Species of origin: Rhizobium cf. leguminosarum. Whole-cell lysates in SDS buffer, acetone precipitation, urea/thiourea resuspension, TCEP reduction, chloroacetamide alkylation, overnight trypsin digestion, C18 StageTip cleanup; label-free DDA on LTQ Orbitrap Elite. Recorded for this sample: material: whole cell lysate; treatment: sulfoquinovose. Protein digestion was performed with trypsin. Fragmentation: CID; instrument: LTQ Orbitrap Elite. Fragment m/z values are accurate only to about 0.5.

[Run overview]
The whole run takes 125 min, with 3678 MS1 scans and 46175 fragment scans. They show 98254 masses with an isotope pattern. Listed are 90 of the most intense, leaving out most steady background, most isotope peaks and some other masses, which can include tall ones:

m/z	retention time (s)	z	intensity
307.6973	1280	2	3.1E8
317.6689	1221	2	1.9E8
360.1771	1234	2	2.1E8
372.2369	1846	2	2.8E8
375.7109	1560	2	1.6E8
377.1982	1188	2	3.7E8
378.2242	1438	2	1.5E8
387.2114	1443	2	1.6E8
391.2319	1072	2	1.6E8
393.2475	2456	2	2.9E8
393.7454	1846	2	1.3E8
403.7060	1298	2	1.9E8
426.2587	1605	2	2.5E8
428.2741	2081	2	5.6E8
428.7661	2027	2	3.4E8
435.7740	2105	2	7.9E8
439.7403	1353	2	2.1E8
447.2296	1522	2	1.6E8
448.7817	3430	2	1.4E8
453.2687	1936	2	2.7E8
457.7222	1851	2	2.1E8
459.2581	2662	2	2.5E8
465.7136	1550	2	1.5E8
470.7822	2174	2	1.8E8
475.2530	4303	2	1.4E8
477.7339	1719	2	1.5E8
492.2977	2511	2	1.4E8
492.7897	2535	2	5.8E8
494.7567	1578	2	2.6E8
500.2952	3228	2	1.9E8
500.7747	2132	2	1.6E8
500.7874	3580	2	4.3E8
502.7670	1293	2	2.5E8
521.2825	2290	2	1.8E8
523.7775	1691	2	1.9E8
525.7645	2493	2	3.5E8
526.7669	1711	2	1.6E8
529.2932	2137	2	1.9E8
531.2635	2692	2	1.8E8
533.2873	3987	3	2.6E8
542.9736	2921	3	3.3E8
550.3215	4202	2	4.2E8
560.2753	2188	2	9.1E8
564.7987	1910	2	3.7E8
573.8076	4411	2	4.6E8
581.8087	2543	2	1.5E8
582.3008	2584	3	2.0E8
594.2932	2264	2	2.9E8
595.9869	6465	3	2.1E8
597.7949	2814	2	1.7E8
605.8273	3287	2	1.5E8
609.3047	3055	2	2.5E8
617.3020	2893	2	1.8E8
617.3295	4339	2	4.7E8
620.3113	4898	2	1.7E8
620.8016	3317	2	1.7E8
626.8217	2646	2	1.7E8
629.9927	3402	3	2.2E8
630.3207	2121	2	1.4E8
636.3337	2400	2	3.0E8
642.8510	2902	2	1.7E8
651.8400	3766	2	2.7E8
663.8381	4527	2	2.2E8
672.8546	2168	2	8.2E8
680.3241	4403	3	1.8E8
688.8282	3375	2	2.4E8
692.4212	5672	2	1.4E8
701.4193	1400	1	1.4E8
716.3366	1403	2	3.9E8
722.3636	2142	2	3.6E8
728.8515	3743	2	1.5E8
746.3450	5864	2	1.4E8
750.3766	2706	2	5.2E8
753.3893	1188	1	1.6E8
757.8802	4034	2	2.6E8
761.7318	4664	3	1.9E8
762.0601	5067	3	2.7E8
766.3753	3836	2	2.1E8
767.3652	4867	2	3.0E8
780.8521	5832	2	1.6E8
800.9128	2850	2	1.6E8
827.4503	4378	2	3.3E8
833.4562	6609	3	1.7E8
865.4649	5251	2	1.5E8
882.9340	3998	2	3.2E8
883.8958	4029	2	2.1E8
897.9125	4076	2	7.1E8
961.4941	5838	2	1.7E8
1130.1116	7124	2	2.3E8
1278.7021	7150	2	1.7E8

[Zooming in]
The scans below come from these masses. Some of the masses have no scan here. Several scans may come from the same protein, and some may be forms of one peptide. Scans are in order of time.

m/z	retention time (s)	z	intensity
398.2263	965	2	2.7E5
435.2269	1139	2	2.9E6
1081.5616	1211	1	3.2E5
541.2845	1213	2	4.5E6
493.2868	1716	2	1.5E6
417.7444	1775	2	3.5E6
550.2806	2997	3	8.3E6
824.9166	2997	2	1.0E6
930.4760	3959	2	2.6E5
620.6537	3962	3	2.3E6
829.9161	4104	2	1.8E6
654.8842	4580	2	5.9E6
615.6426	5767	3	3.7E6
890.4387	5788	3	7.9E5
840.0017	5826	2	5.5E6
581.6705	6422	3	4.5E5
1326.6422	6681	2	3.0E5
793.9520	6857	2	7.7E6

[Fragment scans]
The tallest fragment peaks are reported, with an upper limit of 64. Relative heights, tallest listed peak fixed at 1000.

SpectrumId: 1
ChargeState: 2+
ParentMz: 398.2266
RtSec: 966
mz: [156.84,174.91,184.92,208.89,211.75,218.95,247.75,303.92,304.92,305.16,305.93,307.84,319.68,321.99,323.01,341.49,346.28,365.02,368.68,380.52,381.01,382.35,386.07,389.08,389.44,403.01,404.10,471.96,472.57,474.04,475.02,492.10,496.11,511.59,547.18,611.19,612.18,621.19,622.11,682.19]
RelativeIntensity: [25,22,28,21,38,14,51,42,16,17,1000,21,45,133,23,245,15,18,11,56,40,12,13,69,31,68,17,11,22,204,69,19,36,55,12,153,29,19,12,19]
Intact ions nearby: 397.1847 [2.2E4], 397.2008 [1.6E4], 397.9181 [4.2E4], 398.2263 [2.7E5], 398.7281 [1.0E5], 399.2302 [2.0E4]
Candidates:
#1 IAHAVER - 75%
#2 LAHAVER - 15%
From: Aspartate aminotransferase family protein (HLI17_20165, A0A7Y2R7A9, Rhizobium laguerreae)
Interpreted peaks under the best match:
  305.93 y5 2+
  341.49 y6 2+
  474.04 y4
  611.19 y5
  321.99 b3
  389.08 p-H2O 2+
  475.02 y4 iso1
  403.01 y3
  612.18 y5 iso1
  184.92 b2
  174.91 y1
  492.10 b5
  621.19 b6
  404.10 y3 iso1

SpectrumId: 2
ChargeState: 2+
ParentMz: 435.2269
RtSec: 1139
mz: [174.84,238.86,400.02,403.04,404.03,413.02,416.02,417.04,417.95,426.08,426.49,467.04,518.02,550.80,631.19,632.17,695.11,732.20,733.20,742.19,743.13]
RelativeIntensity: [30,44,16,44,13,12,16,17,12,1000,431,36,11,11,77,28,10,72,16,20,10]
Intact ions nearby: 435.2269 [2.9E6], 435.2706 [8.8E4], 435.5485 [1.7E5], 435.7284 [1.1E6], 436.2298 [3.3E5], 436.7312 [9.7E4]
Candidates:
#1 HTLDVER - 99%
From: Aspartate aminotransferase family protein (HLI17_20165, A0A7Y2R7A9, Rhizobium laguerreae)
Interpreted peaks:
  426.08 p-H2O 2+
  631.19 y5
  732.20 y6
  238.86 b2
  403.04 y3
  467.04 b4
  174.84 y1
  632.17 y5 iso1
  733.20 y6 iso1
  404.03 y3 iso1
  695.11 b6

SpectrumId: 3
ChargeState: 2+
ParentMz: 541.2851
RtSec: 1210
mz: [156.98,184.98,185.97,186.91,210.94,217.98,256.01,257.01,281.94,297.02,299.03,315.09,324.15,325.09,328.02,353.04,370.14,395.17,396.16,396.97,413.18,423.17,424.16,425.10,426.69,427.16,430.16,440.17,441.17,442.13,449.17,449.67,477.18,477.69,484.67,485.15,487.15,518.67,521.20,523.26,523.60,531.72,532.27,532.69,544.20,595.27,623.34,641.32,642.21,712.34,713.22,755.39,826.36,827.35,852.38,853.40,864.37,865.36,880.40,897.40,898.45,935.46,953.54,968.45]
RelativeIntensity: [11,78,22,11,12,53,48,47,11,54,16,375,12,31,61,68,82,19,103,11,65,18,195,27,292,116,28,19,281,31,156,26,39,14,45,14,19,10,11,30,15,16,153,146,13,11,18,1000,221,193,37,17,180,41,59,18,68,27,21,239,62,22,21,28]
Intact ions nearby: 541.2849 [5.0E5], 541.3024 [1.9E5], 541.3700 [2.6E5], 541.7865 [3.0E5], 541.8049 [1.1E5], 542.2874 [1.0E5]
Candidates:
#1 LAANAPGGPDAK - 99%
From: a variant or close relative of Aspartate aminotransferase family protein (HLI17_20165, A0A7Y2R7A9, Rhizobium laguerreae)
Interpreted peaks:
  641.32 y7
  315.09 y3-H2O
  441.17 b5
  897.40 y10
  642.21 y7 iso1
  424.16 b5-NH3
  712.34 y8
  826.36 y9
  449.17 y10 2+
  532.27 p-H2O 2+
  370.14 b4
  184.98 b2
  864.37 b10
  353.04 b4-NH3
  898.45 y10 iso1
  217.98 y2
  256.01 b3
  484.67 y11 2+
  827.35 y9 iso1
  713.22 y8 iso1
  442.13 b5 iso1
  968.45 y11
  430.16 y4
  865.36 b10 iso1
  425.10 b5-NH3 iso1
  935.46 b11
  880.40 y10-NH3
  487.15 y5
  595.27 b7

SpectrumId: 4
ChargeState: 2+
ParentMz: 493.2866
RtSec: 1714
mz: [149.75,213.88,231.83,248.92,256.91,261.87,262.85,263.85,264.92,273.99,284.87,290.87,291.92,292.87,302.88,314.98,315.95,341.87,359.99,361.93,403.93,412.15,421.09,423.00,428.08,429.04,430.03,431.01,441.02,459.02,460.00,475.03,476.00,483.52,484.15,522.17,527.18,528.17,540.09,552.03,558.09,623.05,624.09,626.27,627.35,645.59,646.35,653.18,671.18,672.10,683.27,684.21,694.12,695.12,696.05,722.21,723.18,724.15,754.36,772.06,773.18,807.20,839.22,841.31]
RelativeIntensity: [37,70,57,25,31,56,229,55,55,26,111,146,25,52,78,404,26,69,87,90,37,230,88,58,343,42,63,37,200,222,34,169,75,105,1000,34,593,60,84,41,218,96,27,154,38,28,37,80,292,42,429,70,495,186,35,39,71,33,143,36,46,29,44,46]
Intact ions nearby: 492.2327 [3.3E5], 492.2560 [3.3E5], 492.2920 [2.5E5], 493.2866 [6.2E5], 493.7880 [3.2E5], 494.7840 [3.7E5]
Candidates:
#1 SGSAGVVLPAK - 99%
From: Aspartate aminotransferase family protein (HLI17_20165, A0A7Y2R7A9, Rhizobium laguerreae)
Interpreted peaks:
  484.15 p-H2O 2+
  527.18 y5
  683.27 y7
  314.98 y3
  428.08 y4
  671.18 b8
  412.15 y9-H2O 2+
  459.02 b6
  558.09 b7
  441.02 b6-H2O
  626.27 y6
  754.36 y8
  284.87 b4-H2O
  421.09 y9 2+
  359.99 b5
  540.09 b7-H2O
  653.18 b8-H2O
  302.88 b4
  213.88 b3-H2O
  684.21 y7 iso1
  528.17 y5 iso1
  231.83 b3
  841.31 y9
  839.22 b10
  672.10 b8 iso1
  429.04 y4 iso1
  627.35 y6 iso1
  460.00 b6 iso1

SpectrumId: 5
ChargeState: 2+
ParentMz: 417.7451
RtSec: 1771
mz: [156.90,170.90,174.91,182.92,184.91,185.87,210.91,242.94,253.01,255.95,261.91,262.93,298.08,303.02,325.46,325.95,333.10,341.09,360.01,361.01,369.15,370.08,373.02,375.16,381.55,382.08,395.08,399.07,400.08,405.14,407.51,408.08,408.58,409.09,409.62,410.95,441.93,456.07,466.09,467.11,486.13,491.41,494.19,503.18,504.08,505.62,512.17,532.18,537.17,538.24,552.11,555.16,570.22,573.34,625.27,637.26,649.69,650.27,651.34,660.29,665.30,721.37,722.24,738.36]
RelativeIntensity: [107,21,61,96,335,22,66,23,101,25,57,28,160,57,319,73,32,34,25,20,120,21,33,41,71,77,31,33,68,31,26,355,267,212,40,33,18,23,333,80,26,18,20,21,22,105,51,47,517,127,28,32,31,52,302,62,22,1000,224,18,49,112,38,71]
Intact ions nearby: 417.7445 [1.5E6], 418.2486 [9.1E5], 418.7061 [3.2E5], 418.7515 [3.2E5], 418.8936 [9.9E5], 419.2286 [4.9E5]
Candidates:
#1 LAIAYQR - 30%
#2 LALAYQR - 30%
#3 IAIAYQR - 30%
From: Aspartate aminotransferase family protein (HLI17_20165, A0A7Y2R7A9, Rhizobium laguerreae)
Interpreted peaks under the best match:
  650.27 y5
  537.17 y4
  184.91 b2
  466.09 y3
  325.46 y5 2+
  408.58 p-H2O 2+
  651.34 y5 iso1
  298.08 b3
  538.24 y4 iso1
  369.15 b4
  721.37 y6
  156.90 a2 or y1-H2O
  467.11 y3 iso1
  303.02 y2
  532.18 b5
  722.24 y6 iso1
  370.08 b4 iso1
  660.29 b6

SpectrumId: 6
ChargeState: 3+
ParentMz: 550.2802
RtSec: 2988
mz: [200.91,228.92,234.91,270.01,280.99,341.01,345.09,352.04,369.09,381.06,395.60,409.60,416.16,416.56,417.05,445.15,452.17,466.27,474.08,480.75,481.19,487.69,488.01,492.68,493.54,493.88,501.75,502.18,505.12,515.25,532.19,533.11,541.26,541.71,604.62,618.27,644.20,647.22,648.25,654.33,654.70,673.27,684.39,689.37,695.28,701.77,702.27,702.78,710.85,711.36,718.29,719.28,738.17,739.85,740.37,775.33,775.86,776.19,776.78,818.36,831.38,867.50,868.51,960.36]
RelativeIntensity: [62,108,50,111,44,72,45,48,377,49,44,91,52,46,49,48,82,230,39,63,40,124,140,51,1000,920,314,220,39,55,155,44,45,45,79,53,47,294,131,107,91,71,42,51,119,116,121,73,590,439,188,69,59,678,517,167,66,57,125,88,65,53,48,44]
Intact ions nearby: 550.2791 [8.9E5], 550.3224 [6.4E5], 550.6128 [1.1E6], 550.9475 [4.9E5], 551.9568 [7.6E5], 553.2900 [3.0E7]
Candidates:
#1 GLPQHGVELADDLER - 99%
From: Aspartate aminotransferase family protein (HLI17_20165, A0A7Y2R7A9, Rhizobium laguerreae)
Interpreted peaks:
  493.54 y13 3+
  739.85 y13 2+
  501.75 b10 2+
  647.22 y5
  466.27 b9 2+
  718.29 y6
  532.19 y4
  648.25 y5 iso1
  409.60 b8 2+
  818.36 b8
  673.27 b13 2+
  719.28 y6 iso1
  831.38 y7
  480.75 y8 2+
  416.16 y7 2+
  689.37 b7
  345.09 b7 2+
  960.36 y8

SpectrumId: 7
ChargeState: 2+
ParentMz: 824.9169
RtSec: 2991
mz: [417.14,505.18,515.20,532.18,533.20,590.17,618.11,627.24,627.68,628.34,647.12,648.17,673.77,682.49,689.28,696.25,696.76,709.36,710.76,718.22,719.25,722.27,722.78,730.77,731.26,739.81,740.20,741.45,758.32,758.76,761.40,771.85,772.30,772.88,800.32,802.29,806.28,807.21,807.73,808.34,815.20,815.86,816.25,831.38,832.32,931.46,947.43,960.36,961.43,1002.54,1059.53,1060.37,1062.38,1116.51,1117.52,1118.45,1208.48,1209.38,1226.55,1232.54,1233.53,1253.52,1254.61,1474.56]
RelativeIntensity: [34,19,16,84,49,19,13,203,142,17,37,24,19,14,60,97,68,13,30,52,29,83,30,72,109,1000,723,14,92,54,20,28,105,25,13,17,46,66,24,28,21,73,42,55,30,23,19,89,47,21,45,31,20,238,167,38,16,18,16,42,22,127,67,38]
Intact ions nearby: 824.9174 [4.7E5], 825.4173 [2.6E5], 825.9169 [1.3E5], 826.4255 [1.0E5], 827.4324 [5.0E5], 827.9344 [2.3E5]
The same neutral mass as scan 6, at another charge and at about the same time. Shared peaks include scan 6's b7, y4, y5, y6, y7, y8 and y13 2+.
Candidates:
#1 GLPQHGVELADDLER - 99%
From: Aspartate aminotransferase family protein (HLI17_20165, A0A7Y2R7A9, Rhizobium laguerreae)
Interpreted peaks:
  739.81 y13 2+
  1116.51 y10
  627.24 y11 2+
  1117.52 b11
  1253.52 y11
  731.26 y13-H2O 2+ or y13-NH3 2+
  960.36 y8
  532.18 y4
  815.86 p-H2O 2+
  1254.61 y11 iso1
  689.28 b7
  831.38 y7
  718.22 y6
  533.20 b5
  961.43 y8 iso1
  1059.53 y9
  1232.54 b12
  1474.56 b14
  1118.45 b11 iso1
  647.12 y5
  417.14 y3
  1060.37 y9 iso1
  832.32 y7 iso1
  719.25 y6 iso1
  931.46 b9
  1233.53 b12 iso1
  1002.54 b10
  590.17 b6
  800.32 b8-H2O

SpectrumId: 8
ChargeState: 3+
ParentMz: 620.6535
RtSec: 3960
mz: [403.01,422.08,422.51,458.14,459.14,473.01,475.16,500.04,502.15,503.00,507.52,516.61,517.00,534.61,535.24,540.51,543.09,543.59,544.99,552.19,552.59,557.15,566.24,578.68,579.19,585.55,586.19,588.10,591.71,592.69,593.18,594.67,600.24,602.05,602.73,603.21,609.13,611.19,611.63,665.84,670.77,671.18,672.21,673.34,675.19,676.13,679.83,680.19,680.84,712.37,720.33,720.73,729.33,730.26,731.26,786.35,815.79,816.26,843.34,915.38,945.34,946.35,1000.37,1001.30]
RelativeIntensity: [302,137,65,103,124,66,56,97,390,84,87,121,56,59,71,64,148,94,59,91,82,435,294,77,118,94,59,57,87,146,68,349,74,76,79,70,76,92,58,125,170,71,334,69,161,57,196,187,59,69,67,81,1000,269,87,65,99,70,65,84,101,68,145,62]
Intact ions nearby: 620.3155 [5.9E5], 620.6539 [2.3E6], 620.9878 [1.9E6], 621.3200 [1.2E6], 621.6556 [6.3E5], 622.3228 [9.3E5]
Candidates:
#1 GYHGVGFGGISVGGLVNNR - 99%
From: Aspartate aminotransferase family protein (HLI17_20165, A0A7Y2R7A9, Rhizobium laguerreae)
Interpreted peaks:
  729.33 y7
  557.15 b12-H2O 2+
  502.15 y4
  594.67 b13 2+
  672.21 y6
  403.01 y3
  566.24 b12 2+
  730.26 y7 iso1
  679.83 b15 2+
  670.77 b15-H2O 2+
  543.09 y11 2+ or a6
  516.61 b11 2+
  458.14 y9 2+
  945.34 b10
  503.00 y4 iso1
  915.38 y9
  673.34 y6 iso1
  946.35 b10 iso1
  786.35 b17 2+
  843.34 b18 2+

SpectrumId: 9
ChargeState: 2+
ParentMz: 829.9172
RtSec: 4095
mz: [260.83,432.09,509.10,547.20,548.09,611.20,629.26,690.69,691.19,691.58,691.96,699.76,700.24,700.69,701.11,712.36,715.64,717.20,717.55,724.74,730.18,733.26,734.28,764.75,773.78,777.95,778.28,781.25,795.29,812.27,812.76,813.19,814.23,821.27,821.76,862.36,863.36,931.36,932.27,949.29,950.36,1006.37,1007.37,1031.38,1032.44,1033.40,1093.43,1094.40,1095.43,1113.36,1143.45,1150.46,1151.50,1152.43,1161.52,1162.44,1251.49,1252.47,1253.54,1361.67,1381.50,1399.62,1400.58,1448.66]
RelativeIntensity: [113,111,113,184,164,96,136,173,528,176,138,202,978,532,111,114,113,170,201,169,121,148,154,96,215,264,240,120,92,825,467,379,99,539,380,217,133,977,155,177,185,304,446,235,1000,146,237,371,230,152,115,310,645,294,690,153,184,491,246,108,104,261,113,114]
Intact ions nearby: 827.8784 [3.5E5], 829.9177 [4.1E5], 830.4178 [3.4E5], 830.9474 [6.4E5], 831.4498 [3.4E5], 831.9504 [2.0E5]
Candidates:
#1 IFFTGSGSESVDTALK - 99%
From: Aspartate aminotransferase family protein (HLI17_20165, A0A7Y2R7A9, Rhizobium laguerreae)
Interpreted peaks:
  700.24 y14 2+
  821.76 p-NH3 2+
  1094.40 b11-H2O
  1150.46 y12
  1006.37 y10
  1399.62 b14
  1093.43 y11
  1095.43 b11-H2O iso1
  862.36 y8
  1251.49 y13
  547.20 y5
  949.29 y9
  733.26 y7
  629.26 y6-NH3
  863.36 y8 iso1
  1400.58 b14 iso1
  509.10 b4
  260.83 b2
  432.09 y4
  1381.50 b14-H2O or y14-NH3

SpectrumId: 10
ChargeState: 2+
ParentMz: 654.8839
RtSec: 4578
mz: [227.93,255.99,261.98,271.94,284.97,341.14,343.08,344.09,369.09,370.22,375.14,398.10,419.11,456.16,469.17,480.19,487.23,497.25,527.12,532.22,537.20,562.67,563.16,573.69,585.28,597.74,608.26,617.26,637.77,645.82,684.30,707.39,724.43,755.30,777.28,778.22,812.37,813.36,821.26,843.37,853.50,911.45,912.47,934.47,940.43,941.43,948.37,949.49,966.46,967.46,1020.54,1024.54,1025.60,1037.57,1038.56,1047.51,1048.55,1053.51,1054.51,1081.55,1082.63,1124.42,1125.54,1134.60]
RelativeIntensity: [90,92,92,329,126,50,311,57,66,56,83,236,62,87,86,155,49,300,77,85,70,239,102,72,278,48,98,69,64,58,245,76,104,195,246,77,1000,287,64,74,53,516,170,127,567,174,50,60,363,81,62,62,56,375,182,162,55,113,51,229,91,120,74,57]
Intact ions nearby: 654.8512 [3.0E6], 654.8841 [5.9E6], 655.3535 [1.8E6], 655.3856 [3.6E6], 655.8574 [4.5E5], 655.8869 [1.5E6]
Candidates:
#1 NLGLVGAVELAPR - 99%
From: Aspartate aminotransferase family protein (HLI17_20165, A0A7Y2R7A9, Rhizobium laguerreae)
Interpreted peaks:
  812.37 y8
  911.45 y9
  1037.57 b11
  966.46 b10
  271.94 y2
  343.08 y3
  497.25 b5
  813.36 y8 iso1
  585.28 y5
  684.30 y6
  398.10 b4
  1081.55 y11
  755.30 y7
  1038.56 b11 iso1
  912.47 y9 iso1
  480.19 b5-NH3
  284.97 b3
  724.43 b8
  608.26 b7-NH3
  1082.63 y11 iso1
  227.93 b2
  456.16 y4
  469.17 a5
  532.22 y11-H2O 2+
  967.46 b10 iso1
  707.39 b8-NH3
  537.20 b6-NH3
  369.09 y7-H2O 2+
  1024.54 y10
  1020.54 b11-NH3
  949.49 b10-NH3
  645.82 p-H2O 2+
  1134.60 b12
  853.50 b9
  948.37 b10-H2O
  597.74 y12 2+

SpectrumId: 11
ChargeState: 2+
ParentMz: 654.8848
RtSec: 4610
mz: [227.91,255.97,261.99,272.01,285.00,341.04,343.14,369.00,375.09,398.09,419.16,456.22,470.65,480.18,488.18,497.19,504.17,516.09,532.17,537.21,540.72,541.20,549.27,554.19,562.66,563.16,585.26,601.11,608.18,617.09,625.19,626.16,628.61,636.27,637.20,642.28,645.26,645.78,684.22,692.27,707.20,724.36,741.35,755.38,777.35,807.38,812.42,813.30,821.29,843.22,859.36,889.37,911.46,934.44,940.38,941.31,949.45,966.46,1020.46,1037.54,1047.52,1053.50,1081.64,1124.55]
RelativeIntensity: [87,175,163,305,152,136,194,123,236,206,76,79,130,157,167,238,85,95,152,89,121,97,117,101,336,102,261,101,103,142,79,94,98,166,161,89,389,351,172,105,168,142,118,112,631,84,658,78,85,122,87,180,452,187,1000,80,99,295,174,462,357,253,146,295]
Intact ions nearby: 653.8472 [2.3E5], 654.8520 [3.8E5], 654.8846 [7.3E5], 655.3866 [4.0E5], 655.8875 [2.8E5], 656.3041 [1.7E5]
The same precursor as scan 10. Recurring here: scan 10's y3, y4, y5, y6, y7, y8, y9 and y11.
Candidates:
#1 NLGLVGAVELAPR - 99%
From: Aspartate aminotransferase family protein (HLI17_20165, A0A7Y2R7A9, Rhizobium laguerreae)
Interpreted peaks:
  812.42 y8
  1037.54 b11
  911.46 y9
  645.78 p-H2O 2+
  272.01 y2
  966.46 b10
  585.26 y5
  497.19 b5
  398.09 b4
  343.14 y3
  1020.46 b11-NH3
  684.22 y6
  480.18 b5-NH3
  285.00 b3
  1081.64 y11
  724.36 b8
  755.38 y7
  608.18 b7-NH3
  554.19 b6
  949.45 b10-NH3
  541.20 y11 2+
  537.21 b6-NH3
  227.91 b2
  456.22 y4
  625.19 b7
  813.30 y8 iso1

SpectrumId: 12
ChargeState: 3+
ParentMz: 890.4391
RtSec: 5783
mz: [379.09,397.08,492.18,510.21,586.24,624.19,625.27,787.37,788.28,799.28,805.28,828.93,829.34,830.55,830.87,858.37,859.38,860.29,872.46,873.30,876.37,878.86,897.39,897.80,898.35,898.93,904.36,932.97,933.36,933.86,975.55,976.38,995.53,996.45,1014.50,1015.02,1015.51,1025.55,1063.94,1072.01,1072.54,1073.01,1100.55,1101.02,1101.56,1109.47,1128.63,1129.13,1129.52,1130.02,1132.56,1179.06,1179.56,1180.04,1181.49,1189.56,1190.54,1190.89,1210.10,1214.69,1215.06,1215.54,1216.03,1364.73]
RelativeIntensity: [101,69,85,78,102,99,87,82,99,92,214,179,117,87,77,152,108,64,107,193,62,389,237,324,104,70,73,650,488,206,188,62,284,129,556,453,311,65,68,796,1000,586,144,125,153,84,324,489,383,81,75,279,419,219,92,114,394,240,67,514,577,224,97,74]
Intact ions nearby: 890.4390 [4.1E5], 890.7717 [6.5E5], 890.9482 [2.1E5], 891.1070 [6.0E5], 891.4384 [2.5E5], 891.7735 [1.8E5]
Candidates:
#1 QLATLDYAPTFQMGHPIAFDFASK - 99%
From: a variant or close relative of Aspartate aminotransferase family protein (HLI17_20165, A0A7Y2R7A9, Rhizobium laguerreae)
Interpreted peaks:
  1072.01 y19 2+
  932.97 y17 2+
  1215.06 y22 2+
  1014.50 y18 2+
  1179.56 y21 2+
  897.80 y16 2+
  1128.63 y20 2+
  995.53 y9
  805.28 b7
  828.93 b15-H2O 2+
  858.37 b8-H2O
  1100.55 b20-H2O 2+
  996.45 y9 iso1
  1189.56 y11
  859.38 b8-H2O iso1
  624.19 b6-H2O
  1109.47 b20 2+
  787.37 b7-H2O
  510.21 b5-NH3
  1132.56 y10
  397.08 b4-NH3
  876.37 b8

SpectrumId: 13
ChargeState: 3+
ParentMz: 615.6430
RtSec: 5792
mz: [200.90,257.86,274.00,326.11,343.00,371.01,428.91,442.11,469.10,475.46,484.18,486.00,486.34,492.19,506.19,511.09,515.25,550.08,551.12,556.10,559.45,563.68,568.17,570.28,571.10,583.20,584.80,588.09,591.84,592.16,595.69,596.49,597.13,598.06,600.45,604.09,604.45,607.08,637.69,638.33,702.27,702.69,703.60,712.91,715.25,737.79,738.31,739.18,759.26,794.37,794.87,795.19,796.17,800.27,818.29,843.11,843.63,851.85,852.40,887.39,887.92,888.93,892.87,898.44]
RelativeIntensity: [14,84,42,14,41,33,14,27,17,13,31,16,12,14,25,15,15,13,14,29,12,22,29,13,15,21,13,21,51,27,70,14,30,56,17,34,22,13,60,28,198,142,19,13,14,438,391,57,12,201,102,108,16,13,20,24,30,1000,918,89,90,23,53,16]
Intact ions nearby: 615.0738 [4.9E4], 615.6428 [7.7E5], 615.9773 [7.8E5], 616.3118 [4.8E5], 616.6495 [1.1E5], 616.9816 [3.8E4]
Candidates:
#1 AADLAEYWQEALHSLK - 99%
From: a variant or close relative of Aspartate aminotransferase family protein (HLI17_20165, A0A7Y2R7A9, Rhizobium laguerreae)
Interpreted peaks:
  851.85 y14 2+
  737.79 y12 2+
  794.37 y13 2+
  702.27 y11 2+
  887.92 y15 2+
  257.86 b3
  637.69 y10 2+
  371.01 b4
  484.18 y4
  597.13 y5
  556.10 y9 2+
  442.11 b5

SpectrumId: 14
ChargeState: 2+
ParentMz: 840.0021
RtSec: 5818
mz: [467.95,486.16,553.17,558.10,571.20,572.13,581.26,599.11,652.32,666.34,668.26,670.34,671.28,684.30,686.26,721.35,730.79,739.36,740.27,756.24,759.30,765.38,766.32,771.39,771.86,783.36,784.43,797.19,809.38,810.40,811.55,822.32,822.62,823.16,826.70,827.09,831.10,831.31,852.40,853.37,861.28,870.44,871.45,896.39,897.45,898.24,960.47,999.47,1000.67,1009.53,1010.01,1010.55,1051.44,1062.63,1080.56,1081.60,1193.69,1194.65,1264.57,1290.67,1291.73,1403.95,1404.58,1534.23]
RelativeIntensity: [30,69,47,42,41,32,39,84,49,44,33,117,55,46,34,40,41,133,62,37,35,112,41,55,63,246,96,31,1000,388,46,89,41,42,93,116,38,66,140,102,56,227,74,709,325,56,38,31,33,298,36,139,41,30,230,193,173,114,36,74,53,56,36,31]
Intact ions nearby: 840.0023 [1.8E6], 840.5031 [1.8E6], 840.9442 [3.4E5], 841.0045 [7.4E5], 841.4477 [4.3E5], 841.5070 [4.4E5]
Candidates:
#1 VTGDIIALSPPLIIEK - 99%
From: Aspartate aminotransferase family protein (HLI17_20165, A0A7Y2R7A9, Rhizobium laguerreae)
Interpreted peaks:
  809.38 y7
  896.39 y8
  810.40 y7 iso1
  897.45 y8 iso1
  1009.53 y9
  783.36 b8
  1080.56 y10
  870.44 b9
  1081.60 y10 iso1
  1193.69 y11
  852.40 b9-H2O
  670.34 b7
  1194.65 y11 iso1
  765.38 b8-H2O
  784.43 b8 iso1
  599.11 b6
  871.45 b9 iso1
  1290.67 b13
  486.16 b5
  671.28 b7 iso1
  1291.73 b13 iso1
  652.32 b7-H2O
  766.32 b8-H2O iso1
  571.20 a6
  581.26 b6-H2O
  831.10 p-H2O 2+
  1062.63 y10-H2O

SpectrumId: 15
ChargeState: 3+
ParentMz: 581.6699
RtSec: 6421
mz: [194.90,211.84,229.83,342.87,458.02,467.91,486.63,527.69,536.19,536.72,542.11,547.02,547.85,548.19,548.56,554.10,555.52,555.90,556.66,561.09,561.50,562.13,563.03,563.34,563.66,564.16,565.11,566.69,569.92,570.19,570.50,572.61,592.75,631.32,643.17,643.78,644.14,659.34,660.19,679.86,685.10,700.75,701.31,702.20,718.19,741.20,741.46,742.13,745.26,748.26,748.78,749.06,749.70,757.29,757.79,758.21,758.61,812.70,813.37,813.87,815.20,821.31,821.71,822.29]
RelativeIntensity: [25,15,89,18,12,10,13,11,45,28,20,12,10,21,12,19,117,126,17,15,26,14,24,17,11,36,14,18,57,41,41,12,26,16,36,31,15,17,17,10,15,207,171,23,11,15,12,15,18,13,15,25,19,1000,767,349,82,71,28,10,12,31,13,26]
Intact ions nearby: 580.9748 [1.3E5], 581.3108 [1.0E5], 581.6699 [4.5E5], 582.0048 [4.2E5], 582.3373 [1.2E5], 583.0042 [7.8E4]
Candidates:
#1 TQIDTIVSILGDALKR - 99%
From: Aspartate aminotransferase family protein (HLI17_20165, A0A7Y2R7A9, Rhizobium laguerreae)
Interpreted peaks:
  757.29 y14 2+
  700.75 y13 2+
  229.83 b4 2+ or b2
  536.19 y10 2+
  592.75 y11 2+
  548.19 y15 3+

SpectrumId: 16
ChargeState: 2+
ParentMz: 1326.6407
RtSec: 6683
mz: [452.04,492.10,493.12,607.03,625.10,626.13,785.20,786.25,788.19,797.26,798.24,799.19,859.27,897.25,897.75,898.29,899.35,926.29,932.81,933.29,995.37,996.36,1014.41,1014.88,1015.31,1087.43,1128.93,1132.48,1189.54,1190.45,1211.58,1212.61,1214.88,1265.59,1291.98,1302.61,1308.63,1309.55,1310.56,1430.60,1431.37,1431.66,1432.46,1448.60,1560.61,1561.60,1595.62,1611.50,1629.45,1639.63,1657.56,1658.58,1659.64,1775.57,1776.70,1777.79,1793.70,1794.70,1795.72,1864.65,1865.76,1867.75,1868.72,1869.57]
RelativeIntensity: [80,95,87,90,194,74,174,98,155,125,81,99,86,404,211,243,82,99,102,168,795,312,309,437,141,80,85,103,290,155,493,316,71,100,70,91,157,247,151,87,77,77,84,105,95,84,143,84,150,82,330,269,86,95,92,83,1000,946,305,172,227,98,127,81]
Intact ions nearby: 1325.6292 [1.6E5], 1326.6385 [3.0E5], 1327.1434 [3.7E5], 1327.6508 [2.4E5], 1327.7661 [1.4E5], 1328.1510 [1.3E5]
Compared with scan 12, the neutral mass is about 17.03 Da lighter. Recurring here: scan 12's y9, y10, y11, y17 2+, y18 2+ and y22 2+. Shifted by that mass: scan 12's b7 to 788.19, b8 to 859.27.
Candidates:
#1 [Gln->pyro-Glu]-QLATLDYAPTFQMGHPIAFDFASK - 99%
From: a variant or close relative of Aspartate aminotransferase family protein (HLI17_20165, A0A7Y2R7A9, Rhizobium laguerreae)
Interpreted peaks:
  1793.70 y16
  1794.70 y16 iso1
  995.37 y9
  1014.88 y18 2+
  897.25 y16 2+
  1657.56 b15
  996.36 y9 iso1
  1189.54 y11
  1658.58 b15 iso1
  898.29 y8
  1865.76 y17 iso1
  625.10 b6
  785.20 y7
  1864.65 y17
  933.29 y17 2+
  788.19 b7
  1190.45 y11 iso1
  1595.62 y14
  1868.72 b17 iso1
  1448.60 y13
  1132.48 y10
  786.25 y7 iso1
  1867.75 b17
  492.10 b5-H2O
  1430.60 y13-H2O
  859.27 b8
  899.35 y8 iso1
  1639.63 b15-H2O
  452.04 y4
  626.13 b6 iso1
  1214.88 y22 2+

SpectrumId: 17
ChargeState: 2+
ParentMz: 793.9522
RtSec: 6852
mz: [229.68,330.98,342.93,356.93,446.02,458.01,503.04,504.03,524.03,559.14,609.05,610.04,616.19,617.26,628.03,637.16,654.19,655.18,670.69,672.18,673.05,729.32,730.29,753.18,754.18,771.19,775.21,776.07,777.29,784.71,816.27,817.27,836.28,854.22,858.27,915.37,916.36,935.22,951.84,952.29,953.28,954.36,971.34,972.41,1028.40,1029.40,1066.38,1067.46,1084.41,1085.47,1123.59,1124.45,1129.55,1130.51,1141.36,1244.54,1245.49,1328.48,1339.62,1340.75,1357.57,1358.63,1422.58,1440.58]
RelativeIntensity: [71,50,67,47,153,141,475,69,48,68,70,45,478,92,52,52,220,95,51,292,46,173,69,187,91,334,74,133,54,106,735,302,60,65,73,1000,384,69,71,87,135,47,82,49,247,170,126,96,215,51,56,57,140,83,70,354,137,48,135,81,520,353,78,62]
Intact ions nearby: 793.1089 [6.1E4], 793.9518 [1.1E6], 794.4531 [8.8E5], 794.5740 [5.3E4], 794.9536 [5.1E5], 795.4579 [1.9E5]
Candidates:
#1 TQIDTIVSILGDALK - 99%
From: Aspartate aminotransferase family protein (HLI17_20165, A0A7Y2R7A9, Rhizobium laguerreae)
Interpreted peaks:
  915.37 y9
  816.27 y8
  1357.57 y13
  616.19 y6
  503.04 y5
  916.36 y9 iso1
  1244.54 y12
  1358.63 y13 iso1
  771.19 b7
  817.27 y8 iso1
  672.18 b6
  1028.40 y10
  654.19 b6-H2O
  1084.41 b10
  753.18 b7-H2O
  729.32 y7
  1029.40 y10 iso1
  446.02 y4
  458.01 b4
  1129.55 y11
  1245.49 y12 iso1
  953.28 b9-H2O
  1339.62 y13-H2O
  1066.38 b10-H2O
  784.71 p-H2O 2+
  1067.46 b10-H2O iso1
  617.26 y6 iso1
  1130.51 y11 iso1
  971.34 b9
  1340.75 y13-H2O iso1
  1422.58 b14-H2O
  858.27 b8
  1141.36 b11
  504.03 y5 iso1
  730.29 y7 iso1
  559.14 b5
  342.93 b3
  1440.58 b14
  1124.45 b11-NH3
  1085.47 b10 iso1
  330.98 y3
  972.41 b9 iso1
  673.05 b6 iso1

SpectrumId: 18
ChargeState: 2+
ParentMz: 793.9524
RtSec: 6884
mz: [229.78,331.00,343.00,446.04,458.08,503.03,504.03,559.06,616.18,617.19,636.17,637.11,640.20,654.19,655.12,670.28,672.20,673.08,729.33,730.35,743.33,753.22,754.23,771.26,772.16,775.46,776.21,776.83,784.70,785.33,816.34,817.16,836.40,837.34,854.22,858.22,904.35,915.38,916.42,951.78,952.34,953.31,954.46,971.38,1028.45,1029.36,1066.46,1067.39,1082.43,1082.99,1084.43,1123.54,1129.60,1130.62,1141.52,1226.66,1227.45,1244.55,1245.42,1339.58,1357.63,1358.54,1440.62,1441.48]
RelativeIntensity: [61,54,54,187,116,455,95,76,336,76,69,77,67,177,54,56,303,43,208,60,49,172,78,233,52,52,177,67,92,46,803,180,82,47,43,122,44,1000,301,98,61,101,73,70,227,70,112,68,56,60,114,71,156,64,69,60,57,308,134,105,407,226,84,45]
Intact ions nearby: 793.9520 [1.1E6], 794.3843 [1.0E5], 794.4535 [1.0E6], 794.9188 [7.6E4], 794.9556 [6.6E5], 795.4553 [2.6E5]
Same precursor as scan 17. Shared peaks include scan 17's y6, y7, y8, y9, y10, y11, y12 and y13.
Candidates:
#1 TQIDTIVSILGDALK - 99%
From: Aspartate aminotransferase family protein (HLI17_20165, A0A7Y2R7A9, Rhizobium laguerreae)
Interpreted peaks:
  915.38 y9
  816.34 y8
  503.03 y5
  1357.63 y13
  616.18 y6
  1244.55 y12
  672.20 b6
  916.42 y9 iso1
  771.26 b7
  1028.45 y10
  1358.54 y13 iso1
  729.33 y7
  446.04 y4
  817.16 y8 iso1
  654.19 b6-H2O
  753.22 b7-H2O
  1129.60 y11
  1245.42 y12 iso1
  858.22 b8
  458.08 b4
  1084.43 b10
  1066.46 b10-H2O
  1339.58 y13-H2O
  953.31 b9-H2O
  504.03 y5 iso1
  784.70 p-H2O 2+
  1440.62 b14
  559.06 b5
  617.19 y6 iso1
  1123.54 b11-H2O
  1029.36 y10 iso1
  971.38 b9
  1141.52 b11
  1130.62 y11 iso1
  1226.66 y12-H2O
  730.35 y7 iso1
  670.28 y13-H2O 2+
  343.00 b3
  331.00 y3
  772.16 b7 iso1
  1441.48 b14 iso1
  673.08 b6 iso1

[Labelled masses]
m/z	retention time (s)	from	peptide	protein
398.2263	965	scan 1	IAHAVER (I or L uncertain)	Aspartate aminotransferase family protein (A0A7Y2R7A9)
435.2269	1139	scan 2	HTLDVER	Aspartate aminotransferase family protein (A0A7Y2R7A9)
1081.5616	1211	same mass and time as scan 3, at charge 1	LAANAPGGPDAK	a variant or close relative of Aspartate aminotransferase family protein (A0A7Y2R7A9)
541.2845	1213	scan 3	LAANAPGGPDAK	a variant or close relative of Aspartate aminotransferase family protein (A0A7Y2R7A9)
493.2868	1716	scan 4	SGSAGVVLPAK	Aspartate aminotransferase family protein (A0A7Y2R7A9)
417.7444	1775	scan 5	LAIAYQR (I or L uncertain)	Aspartate aminotransferase family protein (A0A7Y2R7A9)
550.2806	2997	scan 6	GLPQHGVELADDLER	Aspartate aminotransferase family protein (A0A7Y2R7A9)
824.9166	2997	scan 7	GLPQHGVELADDLER	Aspartate aminotransferase family protein (A0A7Y2R7A9)
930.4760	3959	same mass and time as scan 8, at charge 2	GYHGVGFGGISVGGLVNNR	Aspartate aminotransferase family protein (A0A7Y2R7A9)
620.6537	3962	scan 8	GYHGVGFGGISVGGLVNNR	Aspartate aminotransferase family protein (A0A7Y2R7A9)
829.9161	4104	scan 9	IFFTGSGSESVDTALK	Aspartate aminotransferase family protein (A0A7Y2R7A9)
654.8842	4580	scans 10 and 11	NLGLVGAVELAPR	Aspartate aminotransferase family protein (A0A7Y2R7A9)
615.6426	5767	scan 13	AADLAEYWQEALHSLK	a variant or close relative of Aspartate aminotransferase family protein (A0A7Y2R7A9)
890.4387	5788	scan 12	QLATLDYAPTFQMGHPIAFDFASK	a variant or close relative of Aspartate aminotransferase family protein (A0A7Y2R7A9)
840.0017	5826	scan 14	VTGDIIALSPPLIIEK	Aspartate aminotransferase family protein (A0A7Y2R7A9)
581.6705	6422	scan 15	TQIDTIVSILGDALKR	Aspartate aminotransferase family protein (A0A7Y2R7A9)
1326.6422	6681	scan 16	[Gln->pyro-Glu]-QLATLDYAPTFQMGHPIAFDFASK	a variant or close relative of Aspartate aminotransferase family protein (A0A7Y2R7A9)
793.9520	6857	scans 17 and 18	TQIDTIVSILGDALK	Aspartate aminotransferase family protein (A0A7Y2R7A9)

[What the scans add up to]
- Scans 1, 2, 3, 4, 5, 6, 7, 8, 9, 10, 11, 12, 13, 14, 15, 16, 17 and 18: 14 peptides of Aspartate aminotransferase family protein (HLI17_20165, A0A7Y2R7A9, Rhizobium laguerreae) or of its close relatives.